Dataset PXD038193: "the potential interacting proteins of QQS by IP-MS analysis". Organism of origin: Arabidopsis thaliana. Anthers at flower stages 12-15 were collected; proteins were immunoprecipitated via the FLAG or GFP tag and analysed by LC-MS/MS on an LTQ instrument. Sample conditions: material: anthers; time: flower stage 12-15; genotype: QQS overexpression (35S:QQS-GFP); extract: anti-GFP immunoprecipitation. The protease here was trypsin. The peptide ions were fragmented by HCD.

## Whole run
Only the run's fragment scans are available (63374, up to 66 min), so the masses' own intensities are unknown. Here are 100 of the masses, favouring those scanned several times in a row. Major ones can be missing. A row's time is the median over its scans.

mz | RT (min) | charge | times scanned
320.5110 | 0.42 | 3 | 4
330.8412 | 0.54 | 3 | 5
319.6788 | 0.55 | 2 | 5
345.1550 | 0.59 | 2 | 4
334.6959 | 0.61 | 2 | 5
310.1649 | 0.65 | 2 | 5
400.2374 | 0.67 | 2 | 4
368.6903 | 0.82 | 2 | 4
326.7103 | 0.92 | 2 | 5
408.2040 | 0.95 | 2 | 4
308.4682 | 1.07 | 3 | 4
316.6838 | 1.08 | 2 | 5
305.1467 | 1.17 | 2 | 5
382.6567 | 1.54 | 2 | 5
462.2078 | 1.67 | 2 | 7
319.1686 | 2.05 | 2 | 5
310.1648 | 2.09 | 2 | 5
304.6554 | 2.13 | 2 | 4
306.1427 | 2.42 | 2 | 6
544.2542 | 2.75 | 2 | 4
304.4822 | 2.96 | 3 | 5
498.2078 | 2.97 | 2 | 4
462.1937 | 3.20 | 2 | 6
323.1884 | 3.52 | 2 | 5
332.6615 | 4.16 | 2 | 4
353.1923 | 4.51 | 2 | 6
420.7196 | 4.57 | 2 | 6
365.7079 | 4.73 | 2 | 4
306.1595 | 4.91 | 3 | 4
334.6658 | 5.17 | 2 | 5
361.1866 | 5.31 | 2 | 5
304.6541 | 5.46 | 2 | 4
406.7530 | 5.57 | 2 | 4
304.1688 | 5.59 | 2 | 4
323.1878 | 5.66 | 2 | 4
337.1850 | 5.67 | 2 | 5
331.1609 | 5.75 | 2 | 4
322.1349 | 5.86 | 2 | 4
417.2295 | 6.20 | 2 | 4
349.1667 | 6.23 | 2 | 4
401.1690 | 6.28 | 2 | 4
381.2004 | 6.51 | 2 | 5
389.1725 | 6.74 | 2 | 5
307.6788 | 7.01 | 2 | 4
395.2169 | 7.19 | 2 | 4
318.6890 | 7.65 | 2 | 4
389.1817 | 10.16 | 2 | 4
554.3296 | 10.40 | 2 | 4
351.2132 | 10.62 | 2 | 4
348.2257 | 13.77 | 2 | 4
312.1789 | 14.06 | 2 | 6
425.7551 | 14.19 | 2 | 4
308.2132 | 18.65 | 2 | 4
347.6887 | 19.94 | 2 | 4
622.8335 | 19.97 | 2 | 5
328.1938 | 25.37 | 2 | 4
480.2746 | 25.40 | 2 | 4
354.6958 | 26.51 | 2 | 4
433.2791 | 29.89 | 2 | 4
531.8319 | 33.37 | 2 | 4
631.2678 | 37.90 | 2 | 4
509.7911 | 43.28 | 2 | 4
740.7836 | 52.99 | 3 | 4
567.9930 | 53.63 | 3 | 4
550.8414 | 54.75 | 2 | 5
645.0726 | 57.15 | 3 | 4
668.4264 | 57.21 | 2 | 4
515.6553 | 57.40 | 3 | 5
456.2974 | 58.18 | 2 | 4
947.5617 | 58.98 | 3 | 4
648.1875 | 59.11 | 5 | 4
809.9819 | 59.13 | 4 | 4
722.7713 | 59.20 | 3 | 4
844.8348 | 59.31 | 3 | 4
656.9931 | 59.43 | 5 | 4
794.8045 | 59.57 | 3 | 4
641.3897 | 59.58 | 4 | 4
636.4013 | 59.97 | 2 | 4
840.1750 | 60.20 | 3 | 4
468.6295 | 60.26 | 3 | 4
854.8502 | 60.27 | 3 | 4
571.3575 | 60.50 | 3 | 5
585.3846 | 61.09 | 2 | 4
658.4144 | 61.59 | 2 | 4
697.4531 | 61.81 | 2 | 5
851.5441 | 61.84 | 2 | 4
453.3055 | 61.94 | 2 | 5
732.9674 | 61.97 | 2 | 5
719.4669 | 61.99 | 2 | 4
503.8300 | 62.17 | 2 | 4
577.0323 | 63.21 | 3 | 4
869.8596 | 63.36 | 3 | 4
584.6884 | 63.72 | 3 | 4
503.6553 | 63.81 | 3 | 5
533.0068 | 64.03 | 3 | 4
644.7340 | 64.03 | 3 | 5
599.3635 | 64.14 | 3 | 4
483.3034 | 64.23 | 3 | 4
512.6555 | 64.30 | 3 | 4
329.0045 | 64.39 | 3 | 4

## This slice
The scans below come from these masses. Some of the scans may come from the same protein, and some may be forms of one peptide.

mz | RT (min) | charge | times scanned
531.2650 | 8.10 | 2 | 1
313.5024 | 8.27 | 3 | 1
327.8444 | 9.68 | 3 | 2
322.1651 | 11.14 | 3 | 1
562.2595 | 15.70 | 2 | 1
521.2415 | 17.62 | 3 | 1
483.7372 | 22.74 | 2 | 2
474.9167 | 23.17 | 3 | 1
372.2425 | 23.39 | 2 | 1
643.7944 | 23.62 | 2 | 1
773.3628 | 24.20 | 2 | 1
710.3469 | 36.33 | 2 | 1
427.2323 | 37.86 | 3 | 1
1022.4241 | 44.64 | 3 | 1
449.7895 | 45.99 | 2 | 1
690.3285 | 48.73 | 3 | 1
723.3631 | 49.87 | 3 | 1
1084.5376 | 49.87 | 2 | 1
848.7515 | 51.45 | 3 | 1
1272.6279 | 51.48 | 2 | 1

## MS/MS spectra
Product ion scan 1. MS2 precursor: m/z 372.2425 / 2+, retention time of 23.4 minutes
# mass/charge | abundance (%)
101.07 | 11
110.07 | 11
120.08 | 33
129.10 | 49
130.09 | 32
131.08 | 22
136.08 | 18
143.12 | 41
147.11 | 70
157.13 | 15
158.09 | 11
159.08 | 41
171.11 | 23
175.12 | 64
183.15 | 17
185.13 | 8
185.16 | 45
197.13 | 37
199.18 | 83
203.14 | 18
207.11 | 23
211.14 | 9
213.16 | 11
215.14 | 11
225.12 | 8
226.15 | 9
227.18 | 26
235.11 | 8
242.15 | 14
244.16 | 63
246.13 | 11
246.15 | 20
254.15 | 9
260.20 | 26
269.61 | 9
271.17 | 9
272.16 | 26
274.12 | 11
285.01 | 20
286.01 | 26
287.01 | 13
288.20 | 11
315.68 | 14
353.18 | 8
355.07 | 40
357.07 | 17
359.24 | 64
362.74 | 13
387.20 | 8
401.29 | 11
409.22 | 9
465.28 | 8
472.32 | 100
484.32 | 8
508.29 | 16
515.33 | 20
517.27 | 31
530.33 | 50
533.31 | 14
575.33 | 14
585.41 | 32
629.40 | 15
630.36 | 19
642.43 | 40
Assignment: TGLLLAR (confident)
Peaks accounted for: 175.12 (y1+), 246.15 (y2+), 359.24 (y3+), 472.32 (y4+), 585.41 (y5+), 642.43 (y6+), 159.08 (b2+), 272.16 (b3+), 158.09 (y1-NH3+), 254.15 (b3-H2O+), 131.08 (a2+), 244.16 (a3+)

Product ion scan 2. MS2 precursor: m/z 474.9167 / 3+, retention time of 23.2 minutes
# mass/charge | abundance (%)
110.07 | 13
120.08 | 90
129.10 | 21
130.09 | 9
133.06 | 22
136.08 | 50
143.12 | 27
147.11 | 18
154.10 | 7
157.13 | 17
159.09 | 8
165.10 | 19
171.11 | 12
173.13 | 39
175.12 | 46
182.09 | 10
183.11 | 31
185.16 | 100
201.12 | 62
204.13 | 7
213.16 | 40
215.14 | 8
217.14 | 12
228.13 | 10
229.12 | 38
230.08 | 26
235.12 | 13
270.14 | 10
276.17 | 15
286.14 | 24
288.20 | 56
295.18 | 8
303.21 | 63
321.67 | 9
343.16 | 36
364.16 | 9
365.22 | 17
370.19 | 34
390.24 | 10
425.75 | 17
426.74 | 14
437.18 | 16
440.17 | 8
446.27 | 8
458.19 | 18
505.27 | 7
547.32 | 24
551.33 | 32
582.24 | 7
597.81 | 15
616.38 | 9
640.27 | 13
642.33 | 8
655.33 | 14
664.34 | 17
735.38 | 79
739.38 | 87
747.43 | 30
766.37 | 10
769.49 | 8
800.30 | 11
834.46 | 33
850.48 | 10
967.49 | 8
Assignment: LDGGLDIPHSDKR (confident)
Peaks accounted for: 175.12 (y1+), 303.21 (y2+), 505.27 (y4+), 642.33 (y5+), 321.67 (y5++), 739.38 (y6+), 370.19 (y6++), 426.74 (y7++), 967.49 (y8+), 597.81 (y11++), 655.33 (y12++), 229.12 (b2+), 286.14 (b3+), 343.16 (b4+), 834.46 (y7-H2O+), 201.12 (a2+), 228.13 (internal-GGL), 230.08 (internal-DGG), 437.18 (internal-PHSD), 110.07 (imm H)

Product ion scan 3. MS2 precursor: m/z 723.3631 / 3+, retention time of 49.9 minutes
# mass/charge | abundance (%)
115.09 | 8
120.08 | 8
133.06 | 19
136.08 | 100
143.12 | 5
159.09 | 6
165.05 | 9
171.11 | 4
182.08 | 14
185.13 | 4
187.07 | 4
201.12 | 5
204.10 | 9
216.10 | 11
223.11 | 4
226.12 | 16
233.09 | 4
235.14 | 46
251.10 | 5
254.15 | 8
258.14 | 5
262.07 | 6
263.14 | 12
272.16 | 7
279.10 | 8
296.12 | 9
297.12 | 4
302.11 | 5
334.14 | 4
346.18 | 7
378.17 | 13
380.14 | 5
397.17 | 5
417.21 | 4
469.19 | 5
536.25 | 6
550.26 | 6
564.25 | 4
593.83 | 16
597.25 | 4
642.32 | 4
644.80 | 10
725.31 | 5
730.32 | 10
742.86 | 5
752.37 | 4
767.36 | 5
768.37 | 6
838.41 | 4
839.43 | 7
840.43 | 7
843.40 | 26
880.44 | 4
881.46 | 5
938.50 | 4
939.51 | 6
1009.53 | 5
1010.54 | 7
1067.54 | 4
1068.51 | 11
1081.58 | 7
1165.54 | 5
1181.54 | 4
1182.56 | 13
Assignment: ASAYAHELPQYGLTVGLTNY (probable)
Peaks accounted for: 182.08 (y1+), 296.12 (y2+), 397.17 (y3+), 730.32 (b7+), 843.40 (b8+), 1068.51 (b10+), 644.80 (b12++), 279.10 (y2-NH3+), 380.14 (y3-NH3+), 742.86 (b14-H2O++), 254.15 (internal-GLT-H2O), 258.14 (internal-TVG), 272.16 (internal-GLT), 136.08 (imm Y)

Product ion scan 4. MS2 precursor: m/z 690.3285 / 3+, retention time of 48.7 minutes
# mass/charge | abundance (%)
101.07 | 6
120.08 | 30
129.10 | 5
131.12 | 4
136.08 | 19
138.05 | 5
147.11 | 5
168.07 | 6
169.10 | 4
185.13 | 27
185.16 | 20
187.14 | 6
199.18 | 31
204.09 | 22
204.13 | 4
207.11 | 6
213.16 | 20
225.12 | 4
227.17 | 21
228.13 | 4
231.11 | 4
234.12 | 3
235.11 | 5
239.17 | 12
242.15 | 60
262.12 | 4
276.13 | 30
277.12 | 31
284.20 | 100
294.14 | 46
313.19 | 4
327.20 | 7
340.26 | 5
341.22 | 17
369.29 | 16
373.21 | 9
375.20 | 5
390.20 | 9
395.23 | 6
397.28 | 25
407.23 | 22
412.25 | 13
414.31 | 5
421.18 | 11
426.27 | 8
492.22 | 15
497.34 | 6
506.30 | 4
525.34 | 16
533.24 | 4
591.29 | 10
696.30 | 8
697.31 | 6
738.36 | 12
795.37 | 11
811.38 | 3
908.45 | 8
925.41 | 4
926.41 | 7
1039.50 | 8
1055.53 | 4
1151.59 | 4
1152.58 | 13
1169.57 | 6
Assignment: EGENPAVFTGDTLFVAGC[Carbamidomethyl]GK (probable)
Peaks accounted for: 147.11 (y1+), 204.13 (y2+), 421.18 (y4+), 492.22 (y5+), 591.29 (y6+), 738.36 (y7+), 697.31 (b7+), 129.10 (y1-H2O+), 120.08 (imm F)

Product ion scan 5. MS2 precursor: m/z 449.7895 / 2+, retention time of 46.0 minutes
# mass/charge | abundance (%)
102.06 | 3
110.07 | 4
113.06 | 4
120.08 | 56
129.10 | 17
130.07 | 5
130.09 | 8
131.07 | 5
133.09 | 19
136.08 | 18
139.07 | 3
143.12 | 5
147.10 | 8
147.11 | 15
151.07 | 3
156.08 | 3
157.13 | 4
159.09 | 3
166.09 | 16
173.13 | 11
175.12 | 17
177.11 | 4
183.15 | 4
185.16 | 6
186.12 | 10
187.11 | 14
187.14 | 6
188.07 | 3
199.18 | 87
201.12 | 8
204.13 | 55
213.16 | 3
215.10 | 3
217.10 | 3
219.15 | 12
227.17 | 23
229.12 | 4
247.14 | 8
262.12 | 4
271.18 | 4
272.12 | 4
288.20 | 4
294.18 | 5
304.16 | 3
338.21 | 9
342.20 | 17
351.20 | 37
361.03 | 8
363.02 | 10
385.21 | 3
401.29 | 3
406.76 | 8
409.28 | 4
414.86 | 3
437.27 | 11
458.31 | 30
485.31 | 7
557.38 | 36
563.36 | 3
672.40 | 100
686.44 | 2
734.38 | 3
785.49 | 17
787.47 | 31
Assignment: LLDVGLIR (confident)
Peaks accounted for: 175.12 (y1+), 288.20 (y2+), 401.29 (y3+), 458.31 (y4+), 557.38 (y5+), 672.40 (y6+), 785.49 (y7+), 227.17 (b2+), 342.20 (b3+), 271.18 (y2-NH3+), 199.18 (a2+), 272.12 (internal-DVG), 385.21 (internal-LDVG)

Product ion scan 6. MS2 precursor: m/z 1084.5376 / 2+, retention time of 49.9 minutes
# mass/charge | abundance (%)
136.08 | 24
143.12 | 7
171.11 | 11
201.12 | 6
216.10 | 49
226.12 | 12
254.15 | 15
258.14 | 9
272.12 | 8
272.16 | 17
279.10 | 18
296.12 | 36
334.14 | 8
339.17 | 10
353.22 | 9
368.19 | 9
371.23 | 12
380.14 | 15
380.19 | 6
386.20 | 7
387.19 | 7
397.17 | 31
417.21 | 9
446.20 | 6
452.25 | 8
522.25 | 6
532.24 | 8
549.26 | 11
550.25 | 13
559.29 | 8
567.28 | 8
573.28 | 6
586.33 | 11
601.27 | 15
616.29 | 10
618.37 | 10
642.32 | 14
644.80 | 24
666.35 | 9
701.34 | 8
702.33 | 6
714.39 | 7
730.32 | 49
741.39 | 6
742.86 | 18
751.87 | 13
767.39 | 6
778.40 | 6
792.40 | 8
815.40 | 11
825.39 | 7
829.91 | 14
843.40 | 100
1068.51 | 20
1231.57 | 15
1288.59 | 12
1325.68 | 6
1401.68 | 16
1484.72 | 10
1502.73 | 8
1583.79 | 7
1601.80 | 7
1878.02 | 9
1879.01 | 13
The same neutral mass as scan 3, at another charge and at about the same time. The peaks in common include that scan's b7+, b8+, b10+, b12++, y2+ and y3+.
Assignment: ASAYAHELPQYGLTVGLTNY (confident)
Peaks accounted for: 296.12 (y2+), 397.17 (y3+), 567.28 (y5+), 666.35 (y6+), 767.39 (y7+), 1325.68 (y12+), 601.27 (b6+), 730.32 (b7+), 843.40 (b8+), 1068.51 (b10+), 1231.57 (b11+), 616.29 (b11++), 1288.59 (b12+), 644.80 (b12++), 1401.68 (b13+), 701.34 (b13++), 1502.73 (b14+), 751.87 (b14++), 1601.80 (b15+), 829.91 (b16++), 279.10 (y2-NH3+), 380.14 (y3-NH3+), 549.26 (y5-H2O+), 550.25 (y5-NH3+), 446.20 (b5-H2O+), 825.39 (b8-H2O+), 1484.72 (b14-H2O+), 742.86 (b14-H2O++), 1583.79 (b15-H2O+), 792.40 (b15-H2O++), 573.28 (a6+), 815.40 (a8+), 143.12 (internal-GL-CO), 171.11 (internal-GL), 201.12 (internal-TV), 216.10 (internal-TN), 226.12 (internal-PQ), 254.15 (internal-GLT-H2O), 258.14 (internal-TVG), 272.16 (internal-GLT), 371.23 (internal-GLTV), 380.19 (internal-HEL), 386.20 (internal-GLTN), 559.29 (internal-PQYGL), 136.08 (imm Y)

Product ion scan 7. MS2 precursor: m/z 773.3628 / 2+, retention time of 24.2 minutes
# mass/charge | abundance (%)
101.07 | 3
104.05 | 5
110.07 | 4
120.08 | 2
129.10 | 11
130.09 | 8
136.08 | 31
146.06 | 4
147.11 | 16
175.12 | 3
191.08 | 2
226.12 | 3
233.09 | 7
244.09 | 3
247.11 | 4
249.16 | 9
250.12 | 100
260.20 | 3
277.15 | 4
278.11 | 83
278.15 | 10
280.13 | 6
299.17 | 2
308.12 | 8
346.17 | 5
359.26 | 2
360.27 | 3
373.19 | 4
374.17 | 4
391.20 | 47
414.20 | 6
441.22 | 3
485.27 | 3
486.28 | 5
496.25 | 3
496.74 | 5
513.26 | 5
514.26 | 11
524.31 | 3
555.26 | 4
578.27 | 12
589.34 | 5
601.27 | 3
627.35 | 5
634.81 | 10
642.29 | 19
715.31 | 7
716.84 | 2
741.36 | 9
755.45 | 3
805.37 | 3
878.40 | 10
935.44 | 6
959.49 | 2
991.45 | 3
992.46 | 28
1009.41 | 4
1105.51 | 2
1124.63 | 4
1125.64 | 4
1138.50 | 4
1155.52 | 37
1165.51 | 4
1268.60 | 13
Assignment: NYIYGGHVSNYMK (confident)
Peaks accounted for: 147.11 (y1+), 278.15 (y2+), 441.22 (y3+), 555.26 (y4+), 642.29 (y5+), 741.36 (y6+), 935.44 (y8+), 992.46 (y9+), 496.74 (y9++), 1155.52 (y10+), 578.27 (y10++), 1268.60 (y11+), 634.81 (y11++), 278.11 (b2+), 391.20 (b3+), 805.37 (b7+), 991.45 (b9+), 1105.51 (b10+), 129.10 (y1-H2O+), 130.09 (y1-NH3+), 1138.50 (y10-NH3+), 373.19 (b3-H2O+), 374.17 (b3-NH3+), 250.12 (a2+), 249.16 (internal-YI-CO), 277.15 (internal-YI), 104.05 (imm M), 110.07 (imm H), 136.08 (imm Y)

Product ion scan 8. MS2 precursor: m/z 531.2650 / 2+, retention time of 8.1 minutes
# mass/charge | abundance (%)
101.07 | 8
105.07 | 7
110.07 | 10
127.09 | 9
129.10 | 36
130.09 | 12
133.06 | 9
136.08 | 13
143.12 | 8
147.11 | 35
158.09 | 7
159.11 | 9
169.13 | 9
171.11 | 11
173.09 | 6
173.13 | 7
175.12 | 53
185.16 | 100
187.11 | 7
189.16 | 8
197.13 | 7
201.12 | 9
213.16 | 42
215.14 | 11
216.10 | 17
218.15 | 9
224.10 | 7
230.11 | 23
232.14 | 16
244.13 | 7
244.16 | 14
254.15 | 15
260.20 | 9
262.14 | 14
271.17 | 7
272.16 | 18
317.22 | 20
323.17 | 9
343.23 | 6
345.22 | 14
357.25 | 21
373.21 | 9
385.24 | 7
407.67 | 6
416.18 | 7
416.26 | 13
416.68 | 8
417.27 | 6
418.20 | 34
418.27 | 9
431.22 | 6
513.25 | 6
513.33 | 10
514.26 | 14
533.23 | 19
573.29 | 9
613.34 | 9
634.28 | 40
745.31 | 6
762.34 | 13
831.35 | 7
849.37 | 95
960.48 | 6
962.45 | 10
Assignment: VLSQTDGEGR (confident)
Peaks accounted for: 175.12 (y1+), 232.14 (y2+), 418.20 (y4+), 533.23 (y5+), 634.28 (y6+), 762.34 (y7+), 849.37 (y8+), 962.45 (y9+), 213.16 (b2+), 158.09 (y1-NH3+), 745.31 (y7-NH3+), 831.35 (y8-H2O+), 416.18 (y8-H2O++), 416.68 (y8-NH3++), 185.16 (a2+), 173.13 (internal-LS-CO), 201.12 (internal-LS), 216.10 (internal-SQ), 230.11 (internal-QT), 101.07 (imm Q)

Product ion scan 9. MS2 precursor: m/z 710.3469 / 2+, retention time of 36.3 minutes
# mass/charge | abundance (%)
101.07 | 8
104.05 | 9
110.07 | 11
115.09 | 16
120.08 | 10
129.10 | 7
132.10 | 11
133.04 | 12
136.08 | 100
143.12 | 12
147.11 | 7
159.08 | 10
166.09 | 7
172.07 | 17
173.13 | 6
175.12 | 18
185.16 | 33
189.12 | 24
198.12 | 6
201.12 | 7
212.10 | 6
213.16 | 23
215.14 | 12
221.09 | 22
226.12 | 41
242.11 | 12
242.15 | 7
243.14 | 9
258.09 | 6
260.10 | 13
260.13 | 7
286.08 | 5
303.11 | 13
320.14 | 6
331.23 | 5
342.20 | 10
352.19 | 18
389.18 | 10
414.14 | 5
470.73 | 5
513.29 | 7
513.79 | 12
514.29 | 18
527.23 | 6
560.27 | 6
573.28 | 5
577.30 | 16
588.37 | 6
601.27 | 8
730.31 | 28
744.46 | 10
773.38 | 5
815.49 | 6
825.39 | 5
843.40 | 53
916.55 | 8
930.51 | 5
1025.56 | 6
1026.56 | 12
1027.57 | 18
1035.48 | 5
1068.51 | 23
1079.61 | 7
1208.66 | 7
Compared with scan 6, this peptide measures about 748.38 Da lighter. The peaks in common include that scan's b6+, b7+, b8+ and b10+. Moved by the same mass: that scan's y12+ to 577.30 (y5+ here).
Assignment: ASAYAHELPQYGL (confident)
Peaks accounted for: 132.10 (y1+), 189.12 (y2+), 352.19 (y3+), 577.30 (y5+), 159.08 (b2+), 601.27 (b6+), 730.31 (b7+), 843.40 (b8+), 470.73 (b9++), 1068.51 (b10+), 560.27 (y5-NH3+), 212.10 (b3-H2O+), 825.39 (b8-H2O+), 573.28 (a6+), 101.07 (imm Q), 110.07 (imm H), 136.08 (imm Y)

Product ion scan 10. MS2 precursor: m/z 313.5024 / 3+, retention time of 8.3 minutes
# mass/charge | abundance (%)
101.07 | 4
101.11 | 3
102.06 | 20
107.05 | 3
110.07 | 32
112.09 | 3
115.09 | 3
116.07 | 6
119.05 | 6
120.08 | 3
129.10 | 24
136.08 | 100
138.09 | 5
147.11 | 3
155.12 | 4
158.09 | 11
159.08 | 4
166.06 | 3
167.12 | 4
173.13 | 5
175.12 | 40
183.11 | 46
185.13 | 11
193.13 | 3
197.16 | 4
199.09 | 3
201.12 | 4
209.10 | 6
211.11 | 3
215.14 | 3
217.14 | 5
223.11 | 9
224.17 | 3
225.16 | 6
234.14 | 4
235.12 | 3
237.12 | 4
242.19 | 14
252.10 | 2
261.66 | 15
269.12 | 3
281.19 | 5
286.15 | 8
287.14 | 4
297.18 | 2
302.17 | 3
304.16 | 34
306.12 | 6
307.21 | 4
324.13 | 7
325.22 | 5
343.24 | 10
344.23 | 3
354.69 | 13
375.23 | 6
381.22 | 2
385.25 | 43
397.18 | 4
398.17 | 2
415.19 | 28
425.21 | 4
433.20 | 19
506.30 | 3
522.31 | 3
Assignment: KLTYEER (confident)
Peaks accounted for: 175.12 (y1+), 304.16 (y2+), 433.20 (y3+), 242.19 (b2+), 506.30 (b4+), 158.09 (y1-NH3+), 286.15 (y2-H2O+), 287.14 (y2-NH3+), 415.19 (y3-H2O+), 224.17 (b2-H2O+), 225.16 (b2-NH3+), 325.22 (b3-H2O+), 101.11 (a1+), 215.14 (internal-LT), 102.06 (imm E), 112.09 (imm R-NH3), 136.08 (imm Y)

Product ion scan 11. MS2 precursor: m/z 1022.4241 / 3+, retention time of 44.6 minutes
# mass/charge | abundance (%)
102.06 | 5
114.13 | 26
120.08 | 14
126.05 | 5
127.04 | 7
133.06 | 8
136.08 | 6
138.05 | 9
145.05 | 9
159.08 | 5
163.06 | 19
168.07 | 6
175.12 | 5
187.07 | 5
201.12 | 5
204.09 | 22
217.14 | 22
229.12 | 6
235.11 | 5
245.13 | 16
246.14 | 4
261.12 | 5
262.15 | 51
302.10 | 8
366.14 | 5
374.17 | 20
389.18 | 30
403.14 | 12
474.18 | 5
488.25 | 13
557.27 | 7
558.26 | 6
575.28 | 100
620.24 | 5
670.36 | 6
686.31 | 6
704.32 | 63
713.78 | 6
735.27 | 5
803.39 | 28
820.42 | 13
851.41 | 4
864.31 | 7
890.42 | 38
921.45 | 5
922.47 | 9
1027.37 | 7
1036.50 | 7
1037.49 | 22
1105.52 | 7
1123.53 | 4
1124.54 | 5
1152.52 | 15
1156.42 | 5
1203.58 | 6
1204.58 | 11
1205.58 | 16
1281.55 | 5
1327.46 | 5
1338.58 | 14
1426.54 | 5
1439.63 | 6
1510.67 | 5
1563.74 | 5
Assignment: MLEMDDEYEGNVEATGEDFSVEPTDSR (confident)
Peaks accounted for: 175.12 (y1+), 262.15 (y2+), 575.28 (y5+), 704.32 (y6+), 803.39 (y7+), 890.42 (y8+), 1037.49 (y9+), 1152.52 (y10+), 1281.55 (y11+), 1338.58 (y12+), 1439.63 (y13+), 1510.67 (y14+), 245.13 (b2+), 374.17 (b3+), 620.24 (b5+), 735.27 (b6+), 864.31 (b7+), 1027.37 (b8+), 1156.42 (b9+), 1426.54 (b12+), 557.27 (y5-H2O+), 686.31 (y6-H2O+), 217.14 (a2+), 159.08 (internal-TG), 187.07 (internal-EG), 201.12 (internal-VE-CO), 229.12 (internal-VE), 235.11 (internal-FS), 302.10 (internal-GED), 403.14 (internal-TGED), 102.06 (imm E), 120.08 (imm F), 136.08 (imm Y)

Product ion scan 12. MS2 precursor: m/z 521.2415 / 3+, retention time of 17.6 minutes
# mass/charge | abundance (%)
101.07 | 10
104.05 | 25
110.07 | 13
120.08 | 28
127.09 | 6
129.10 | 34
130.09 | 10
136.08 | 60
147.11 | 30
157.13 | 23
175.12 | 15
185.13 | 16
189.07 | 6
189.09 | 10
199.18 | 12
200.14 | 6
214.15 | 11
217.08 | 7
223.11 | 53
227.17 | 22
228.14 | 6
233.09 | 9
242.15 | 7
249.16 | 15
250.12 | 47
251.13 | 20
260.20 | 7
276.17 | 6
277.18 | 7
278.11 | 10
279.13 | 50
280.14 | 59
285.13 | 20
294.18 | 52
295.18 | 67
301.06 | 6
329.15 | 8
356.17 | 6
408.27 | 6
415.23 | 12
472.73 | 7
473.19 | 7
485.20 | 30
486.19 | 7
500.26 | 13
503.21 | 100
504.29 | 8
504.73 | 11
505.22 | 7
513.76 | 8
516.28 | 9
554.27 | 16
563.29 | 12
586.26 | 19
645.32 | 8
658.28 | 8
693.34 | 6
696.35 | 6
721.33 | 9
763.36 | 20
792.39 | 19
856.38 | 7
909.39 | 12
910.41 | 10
Against scan 7, the neutral mass is about 15.99 Da heavier. The peaks in common include that scan's b2+ and y1+. Moved by the same mass, divided by the ion's charge: that scan's y5+ to 658.28, y9++ to 504.73, y10++ to 586.26.
Assignment: NYIYGGHVSNYM[Oxidation]K (probable)
Peaks accounted for: 147.11 (y1+), 658.28 (y5+), 504.73 (y9++), 586.26 (y10++), 278.11 (b2+), 554.27 (b4+), 129.10 (y1-H2O+), 130.09 (y1-NH3+), 472.73 (y9-CH4SO++), 250.12 (a2+), 104.05 (imm M), 110.07 (imm H), 136.08 (imm Y)

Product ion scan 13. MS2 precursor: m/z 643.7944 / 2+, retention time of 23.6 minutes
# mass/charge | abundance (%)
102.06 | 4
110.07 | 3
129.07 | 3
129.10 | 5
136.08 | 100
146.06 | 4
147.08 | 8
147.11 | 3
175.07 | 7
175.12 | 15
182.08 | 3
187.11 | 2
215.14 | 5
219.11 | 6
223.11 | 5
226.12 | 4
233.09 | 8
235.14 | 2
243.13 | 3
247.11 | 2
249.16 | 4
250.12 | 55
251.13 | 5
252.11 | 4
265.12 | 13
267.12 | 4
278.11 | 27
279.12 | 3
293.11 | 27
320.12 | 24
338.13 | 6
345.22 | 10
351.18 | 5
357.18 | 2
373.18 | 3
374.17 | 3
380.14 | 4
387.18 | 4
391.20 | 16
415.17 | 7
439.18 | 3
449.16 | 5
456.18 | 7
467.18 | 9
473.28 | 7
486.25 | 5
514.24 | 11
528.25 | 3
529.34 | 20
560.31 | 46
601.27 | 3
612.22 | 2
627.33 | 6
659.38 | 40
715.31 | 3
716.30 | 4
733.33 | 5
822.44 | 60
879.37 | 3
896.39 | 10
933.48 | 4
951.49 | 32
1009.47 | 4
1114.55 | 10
Against scan 7, this peptide measures about 259.14 Da lighter. The peaks in common include that scan's b2+ and b3+. Shifted by that mass: that scan's y3+ to 182.08 (y1+ here), y9+ to 733.33 (y7+ here), y10+ to 896.39 (y8+ here), y11+ to 1009.47 (y9+ here).
Assignment: NYIYGGHVSNY (likely)
Peaks accounted for: 182.08 (y1+), 733.33 (y7+), 896.39 (y8+), 1009.47 (y9+), 278.11 (b2+), 391.20 (b3+), 601.27 (y5-H2O+), 715.31 (y7-H2O+), 716.30 (y7-NH3+), 879.37 (y8-NH3+), 373.18 (b3-H2O+), 374.17 (b3-NH3+), 250.12 (a2+), 252.11 (internal-GGH), 351.18 (internal-GGHV), 415.17 (internal-YGGH), 110.07 (imm H), 136.08 (imm Y)

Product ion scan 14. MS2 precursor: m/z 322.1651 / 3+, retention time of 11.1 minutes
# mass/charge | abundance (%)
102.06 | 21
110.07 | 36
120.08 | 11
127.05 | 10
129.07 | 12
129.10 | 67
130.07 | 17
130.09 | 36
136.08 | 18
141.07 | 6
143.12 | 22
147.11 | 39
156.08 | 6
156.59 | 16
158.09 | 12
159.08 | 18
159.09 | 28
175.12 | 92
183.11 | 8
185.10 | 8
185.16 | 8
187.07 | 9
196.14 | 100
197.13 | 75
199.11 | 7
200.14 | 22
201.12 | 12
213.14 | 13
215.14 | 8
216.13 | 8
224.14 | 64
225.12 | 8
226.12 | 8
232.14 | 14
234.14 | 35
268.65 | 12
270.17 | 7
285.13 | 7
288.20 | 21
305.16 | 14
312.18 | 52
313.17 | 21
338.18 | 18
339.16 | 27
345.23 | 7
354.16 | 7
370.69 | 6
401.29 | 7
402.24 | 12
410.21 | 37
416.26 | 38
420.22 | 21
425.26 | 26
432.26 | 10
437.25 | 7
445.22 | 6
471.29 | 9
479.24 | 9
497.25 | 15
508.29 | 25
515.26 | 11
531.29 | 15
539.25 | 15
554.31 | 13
Assignment: [Gln->pyro-Glu]-QLDAEIHR (confident)
Peaks accounted for: 175.12 (y1+), 312.18 (y2+), 156.59 (y2++), 425.26 (y3+), 213.14 (y3++), 554.31 (y4+), 313.17 (y5++), 370.69 (y6++), 225.12 (b2+), 158.09 (y1-NH3+), 268.65 (y4-H2O++), 197.13 (a2+), 102.06 (imm E), 110.07 (imm H)

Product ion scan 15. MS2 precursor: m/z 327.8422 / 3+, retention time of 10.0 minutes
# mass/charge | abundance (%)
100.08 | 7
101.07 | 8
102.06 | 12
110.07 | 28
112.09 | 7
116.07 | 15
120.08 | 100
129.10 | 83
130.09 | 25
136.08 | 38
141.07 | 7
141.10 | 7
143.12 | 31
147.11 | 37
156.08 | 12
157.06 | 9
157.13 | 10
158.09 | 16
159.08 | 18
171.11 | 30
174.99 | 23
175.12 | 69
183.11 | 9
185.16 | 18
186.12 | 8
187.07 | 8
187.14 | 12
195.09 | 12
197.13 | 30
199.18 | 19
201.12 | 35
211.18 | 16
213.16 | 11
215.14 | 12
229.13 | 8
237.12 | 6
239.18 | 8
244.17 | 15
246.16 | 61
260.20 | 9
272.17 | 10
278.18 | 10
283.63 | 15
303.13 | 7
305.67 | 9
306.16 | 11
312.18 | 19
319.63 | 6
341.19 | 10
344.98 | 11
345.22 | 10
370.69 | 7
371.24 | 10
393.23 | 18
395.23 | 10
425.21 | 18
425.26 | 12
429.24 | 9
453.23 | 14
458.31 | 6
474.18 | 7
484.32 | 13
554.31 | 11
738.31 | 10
Against scan 14, this peptide measures about 17.03 Da heavier. The peaks in common include scan 14's y1+, y2+, y3+, y4+ and y6++.
Assignment: QLDAEIHR (probable)
Peaks accounted for: 175.12 (y1+), 312.18 (y2+), 425.26 (y3+), 554.31 (y4+), 370.69 (y6++), 158.09 (y1-NH3+), 101.07 (a1+), 102.06 (imm E), 110.07 (imm H), 112.09 (imm R-NH3)

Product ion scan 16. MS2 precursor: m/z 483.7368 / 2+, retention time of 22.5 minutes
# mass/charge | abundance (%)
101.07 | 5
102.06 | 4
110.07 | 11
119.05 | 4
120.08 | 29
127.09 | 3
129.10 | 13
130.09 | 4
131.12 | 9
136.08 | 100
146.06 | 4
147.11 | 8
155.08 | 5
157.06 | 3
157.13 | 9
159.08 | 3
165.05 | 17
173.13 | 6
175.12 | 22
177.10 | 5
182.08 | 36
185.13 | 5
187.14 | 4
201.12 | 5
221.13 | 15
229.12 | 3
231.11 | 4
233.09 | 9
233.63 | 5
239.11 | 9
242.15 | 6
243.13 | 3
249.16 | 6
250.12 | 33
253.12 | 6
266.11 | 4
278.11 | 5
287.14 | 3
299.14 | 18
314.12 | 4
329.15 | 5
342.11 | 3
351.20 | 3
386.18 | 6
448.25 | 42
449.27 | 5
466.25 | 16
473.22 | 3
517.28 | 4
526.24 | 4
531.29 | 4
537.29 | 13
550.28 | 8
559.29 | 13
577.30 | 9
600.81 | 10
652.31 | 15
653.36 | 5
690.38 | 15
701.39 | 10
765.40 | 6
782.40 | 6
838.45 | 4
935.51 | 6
Assignment: unidentified

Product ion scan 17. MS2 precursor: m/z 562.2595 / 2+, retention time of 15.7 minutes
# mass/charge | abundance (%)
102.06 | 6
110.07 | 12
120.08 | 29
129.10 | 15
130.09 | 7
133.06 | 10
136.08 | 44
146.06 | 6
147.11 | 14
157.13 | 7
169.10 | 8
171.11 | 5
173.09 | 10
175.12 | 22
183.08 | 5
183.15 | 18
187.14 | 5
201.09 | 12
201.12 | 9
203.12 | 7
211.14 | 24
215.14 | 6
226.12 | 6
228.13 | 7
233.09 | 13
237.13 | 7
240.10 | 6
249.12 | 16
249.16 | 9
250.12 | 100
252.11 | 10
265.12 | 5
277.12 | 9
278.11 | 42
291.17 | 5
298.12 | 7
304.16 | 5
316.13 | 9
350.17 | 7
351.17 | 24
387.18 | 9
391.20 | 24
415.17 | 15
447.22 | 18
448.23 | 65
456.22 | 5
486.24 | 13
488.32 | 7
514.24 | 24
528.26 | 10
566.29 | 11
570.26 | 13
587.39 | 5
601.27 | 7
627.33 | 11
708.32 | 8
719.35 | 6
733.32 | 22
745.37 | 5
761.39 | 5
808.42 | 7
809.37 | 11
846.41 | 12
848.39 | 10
Against scan 7, this peptide measures about 422.21 Da lighter. Shared peaks include that scan's b2+ and b3+. Shifted by that mass: that scan's y9+ to 570.26 (y6+ here), y10+ to 733.32 (y7+ here), y11+ to 846.41 (y8+ here).
Assignment: NYIYGGHVSN (confident)
Peaks accounted for: 133.06 (y1+), 456.22 (y4+), 570.26 (y6+), 733.32 (y7+), 846.41 (y8+), 278.11 (b2+), 391.20 (b3+), 277.12 (y6-NH3++), 250.12 (a2+), 252.11 (internal-GGH), 351.17 (internal-GGHV), 415.17 (internal-YGGH), 110.07 (imm H), 136.08 (imm Y)

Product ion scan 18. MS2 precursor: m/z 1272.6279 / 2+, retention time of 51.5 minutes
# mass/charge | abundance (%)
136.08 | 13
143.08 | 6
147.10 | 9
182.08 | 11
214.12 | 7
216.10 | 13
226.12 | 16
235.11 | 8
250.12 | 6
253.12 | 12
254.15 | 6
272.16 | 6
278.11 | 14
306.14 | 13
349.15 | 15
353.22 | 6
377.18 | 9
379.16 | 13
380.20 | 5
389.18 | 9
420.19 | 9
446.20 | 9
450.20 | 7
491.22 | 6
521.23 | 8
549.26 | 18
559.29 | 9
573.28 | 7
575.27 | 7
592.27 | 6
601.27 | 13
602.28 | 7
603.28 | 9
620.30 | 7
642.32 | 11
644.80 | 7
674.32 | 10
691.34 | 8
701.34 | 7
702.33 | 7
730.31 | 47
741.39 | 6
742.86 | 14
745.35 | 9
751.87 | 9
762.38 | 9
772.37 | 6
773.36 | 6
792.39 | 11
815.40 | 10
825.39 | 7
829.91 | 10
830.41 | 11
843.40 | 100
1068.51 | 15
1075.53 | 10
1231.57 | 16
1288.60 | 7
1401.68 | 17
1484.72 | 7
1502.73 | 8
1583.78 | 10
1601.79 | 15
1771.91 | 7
Compared with scan 3, this peptide measures about 376.17 Da heavier. Recurring here: that scan's b7+, b8+, b10+, b12++ and y1+.
Assignment: ASAYAHELPQYGLTVGLTNYAAAY (confident)
Peaks accounted for: 182.08 (y1+), 253.12 (y2+), 601.27 (b6+), 730.31 (b7+), 843.40 (b8+), 1068.51 (b10+), 1231.57 (b11+), 1288.60 (b12+), 644.80 (b12++), 1401.68 (b13+), 701.34 (b13++), 1502.73 (b14+), 751.87 (b14++), 1601.79 (b15+), 829.91 (b16++), 1771.91 (b17+), 1075.53 (b20++), 235.11 (y2-H2O+), 306.14 (y3-H2O+), 377.18 (y4-H2O+), 446.20 (b5-H2O+), 825.39 (b8-H2O+), 1484.72 (b14-H2O+), 742.86 (b14-H2O++), 1583.78 (b15-H2O+), 792.39 (b15-H2O++), 573.28 (a6+), 815.40 (a8+), 143.08 (internal-AA), 214.12 (internal-AAA), 216.10 (internal-TN), 226.12 (internal-PQ), 250.12 (internal-NY-CO), 254.15 (internal-GLT-H2O), 272.16 (internal-GLT), 278.11 (internal-NY), 349.15 (internal-QYG), 379.16 (internal-TNY), 389.18 (internal-PQY), 420.19 (internal-NYAA), 450.20 (internal-TNYA), 559.29 (internal-PQYGL), 136.08 (imm Y), 830.41 (b16++ iso1)

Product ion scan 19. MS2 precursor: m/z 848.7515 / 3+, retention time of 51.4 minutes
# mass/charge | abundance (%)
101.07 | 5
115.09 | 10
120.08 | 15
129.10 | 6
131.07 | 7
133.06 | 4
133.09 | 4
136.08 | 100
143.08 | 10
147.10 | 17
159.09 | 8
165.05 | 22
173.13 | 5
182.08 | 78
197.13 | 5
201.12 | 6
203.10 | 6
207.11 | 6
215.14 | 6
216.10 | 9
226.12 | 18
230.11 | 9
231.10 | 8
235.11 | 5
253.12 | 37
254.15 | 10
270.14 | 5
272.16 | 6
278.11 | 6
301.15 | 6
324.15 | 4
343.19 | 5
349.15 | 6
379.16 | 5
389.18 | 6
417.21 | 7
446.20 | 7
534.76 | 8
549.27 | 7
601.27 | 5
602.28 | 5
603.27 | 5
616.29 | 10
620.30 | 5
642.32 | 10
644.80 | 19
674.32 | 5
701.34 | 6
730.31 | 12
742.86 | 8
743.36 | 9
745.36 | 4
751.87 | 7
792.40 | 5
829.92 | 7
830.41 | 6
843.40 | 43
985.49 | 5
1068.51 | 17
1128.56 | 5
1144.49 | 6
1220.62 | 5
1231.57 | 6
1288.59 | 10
The same neutral mass as scan 18, at another charge and at about the same time. The peaks in common include scan 18's b11+, b12+, b12++, b13++, b14++, b16++, y1+ and y2+.
Assignment: ASAYAHELPQYGLTVGLTNYAAAY (confident)
Peaks accounted for: 182.08 (y1+), 253.12 (y2+), 324.15 (y3+), 230.11 (b3+), 601.27 (b6+), 730.31 (b7+), 843.40 (b8+), 1068.51 (b10+), 534.76 (b10++), 1231.57 (b11+), 616.29 (b11++), 1288.59 (b12+), 644.80 (b12++), 701.34 (b13++), 751.87 (b14++), 829.92 (b16++), 235.11 (y2-H2O+), 446.20 (b5-H2O+), 742.86 (b14-H2O++), 792.40 (b15-H2O++), 985.49 (b19-NH3++), 115.09 (internal-AA-CO), 143.08 (internal-AA), 173.13 (internal-TV-CO), 197.13 (internal-LT-H2O), 201.12 (internal-TV), 215.14 (internal-LT), 216.10 (internal-TN), 226.12 (internal-PQ), 254.15 (internal-GLT-H2O), 272.16 (internal-GLT), 278.11 (internal-NY), 349.15 (internal-QYG), 379.16 (internal-TNY), 389.18 (internal-PQY), 101.07 (imm Q), 136.08 (imm Y), 743.36 (b14-H2O++ iso1)

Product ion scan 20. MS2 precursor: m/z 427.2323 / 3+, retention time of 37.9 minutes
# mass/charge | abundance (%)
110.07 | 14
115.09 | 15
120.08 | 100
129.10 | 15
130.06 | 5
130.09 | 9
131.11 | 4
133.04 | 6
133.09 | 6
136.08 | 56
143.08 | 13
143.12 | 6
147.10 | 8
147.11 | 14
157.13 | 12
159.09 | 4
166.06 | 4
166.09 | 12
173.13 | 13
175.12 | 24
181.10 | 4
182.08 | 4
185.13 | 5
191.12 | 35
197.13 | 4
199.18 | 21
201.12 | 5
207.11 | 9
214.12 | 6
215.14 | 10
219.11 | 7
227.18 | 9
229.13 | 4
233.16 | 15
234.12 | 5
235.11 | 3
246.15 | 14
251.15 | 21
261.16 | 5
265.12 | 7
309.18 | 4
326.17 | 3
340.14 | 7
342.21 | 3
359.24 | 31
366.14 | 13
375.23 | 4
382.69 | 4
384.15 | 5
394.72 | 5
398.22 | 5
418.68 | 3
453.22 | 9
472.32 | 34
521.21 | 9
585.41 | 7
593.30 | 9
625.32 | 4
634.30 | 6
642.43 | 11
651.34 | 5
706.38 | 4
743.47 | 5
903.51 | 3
Against scan 1, the neutral mass is about 536.20 Da heavier. Shared peaks include that scan's y1+, y2+, y3+, y4+, y5+ and y6+.
Assignment: AAAYC[Carbamidomethyl]TGLLLAR (confident)
Peaks accounted for: 175.12 (y1+), 246.15 (y2+), 359.24 (y3+), 472.32 (y4+), 585.41 (y5+), 642.43 (y6+), 743.47 (y7+), 903.51 (y8+), 143.08 (b2+), 214.12 (b3+), 229.13 (y2-NH3+), 342.21 (y3-NH3+), 115.09 (a2+), 133.04 (imm C(cam)), 136.08 (imm Y)

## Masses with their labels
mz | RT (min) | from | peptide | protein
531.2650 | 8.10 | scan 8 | VLSQTDGEGR | ACO4
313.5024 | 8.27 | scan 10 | KLTYEER | RPL5A (or a close relative)
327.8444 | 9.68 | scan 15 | QLDAEIHR | RPL5A (or a close relative)
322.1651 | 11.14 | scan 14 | [Gln->pyro-Glu]-QLDAEIHR | RPL5A (or a close relative)
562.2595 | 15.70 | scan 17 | NYIYGGHVSN | RPL5A (or a close relative)
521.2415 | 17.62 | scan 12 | NYIYGGHVSNYM[Oxidation]K | RPL5A (or a close relative)
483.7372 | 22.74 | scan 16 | unknown | -
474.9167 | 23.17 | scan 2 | LDGGLDIPHSDKR | RPL5A (or a close relative)
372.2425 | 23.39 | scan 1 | TGLLLAR | RPL5A (or a close relative)
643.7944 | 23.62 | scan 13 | NYIYGGHVSNY (uncertain) | RPL5A (or a close relative), if the peptide is right
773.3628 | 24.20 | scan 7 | NYIYGGHVSNYMK | RPL5A (or a close relative)
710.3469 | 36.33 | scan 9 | ASAYAHELPQYGL | RPL5A (or a close relative)
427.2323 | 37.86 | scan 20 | AAAYC[Carbamidomethyl]TGLLLAR | RPL5A (or a close relative)
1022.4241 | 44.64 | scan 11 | MLEMDDEYEGNVEATGEDFSVEPTDSR | RPL5A (or a close relative)
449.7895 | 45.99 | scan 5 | LLDVGLIR | RPL5A (or a close relative)
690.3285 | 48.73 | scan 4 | EGENPAVFTGDTLFVAGC[Carbamidomethyl]GK | GLX2-2
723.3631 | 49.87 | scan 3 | ASAYAHELPQYGLTVGLTNY | RPL5A (or a close relative)
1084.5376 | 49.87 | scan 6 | ASAYAHELPQYGLTVGLTNY | RPL5A (or a close relative)
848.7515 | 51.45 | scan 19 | ASAYAHELPQYGLTVGLTNYAAAY | RPL5A (or a close relative)
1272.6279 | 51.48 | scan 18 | ASAYAHELPQYGLTVGLTNYAAAY | RPL5A (or a close relative)

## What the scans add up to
- Scans 1, 2, 3, 5, 6, 7, 9, 10, 11, 12, 14, 15, 17, 18, 19 and 20: 12 peptides of Large ribosomal subunit protein uL18z (RPL5A, Q8LBI1). These scans cover residues 76-107, 112-138, 144-151, 166-178, 188-208 and 270-276 of its 301 residues. Each could also come from a close relative. Scan 13 may belong here too.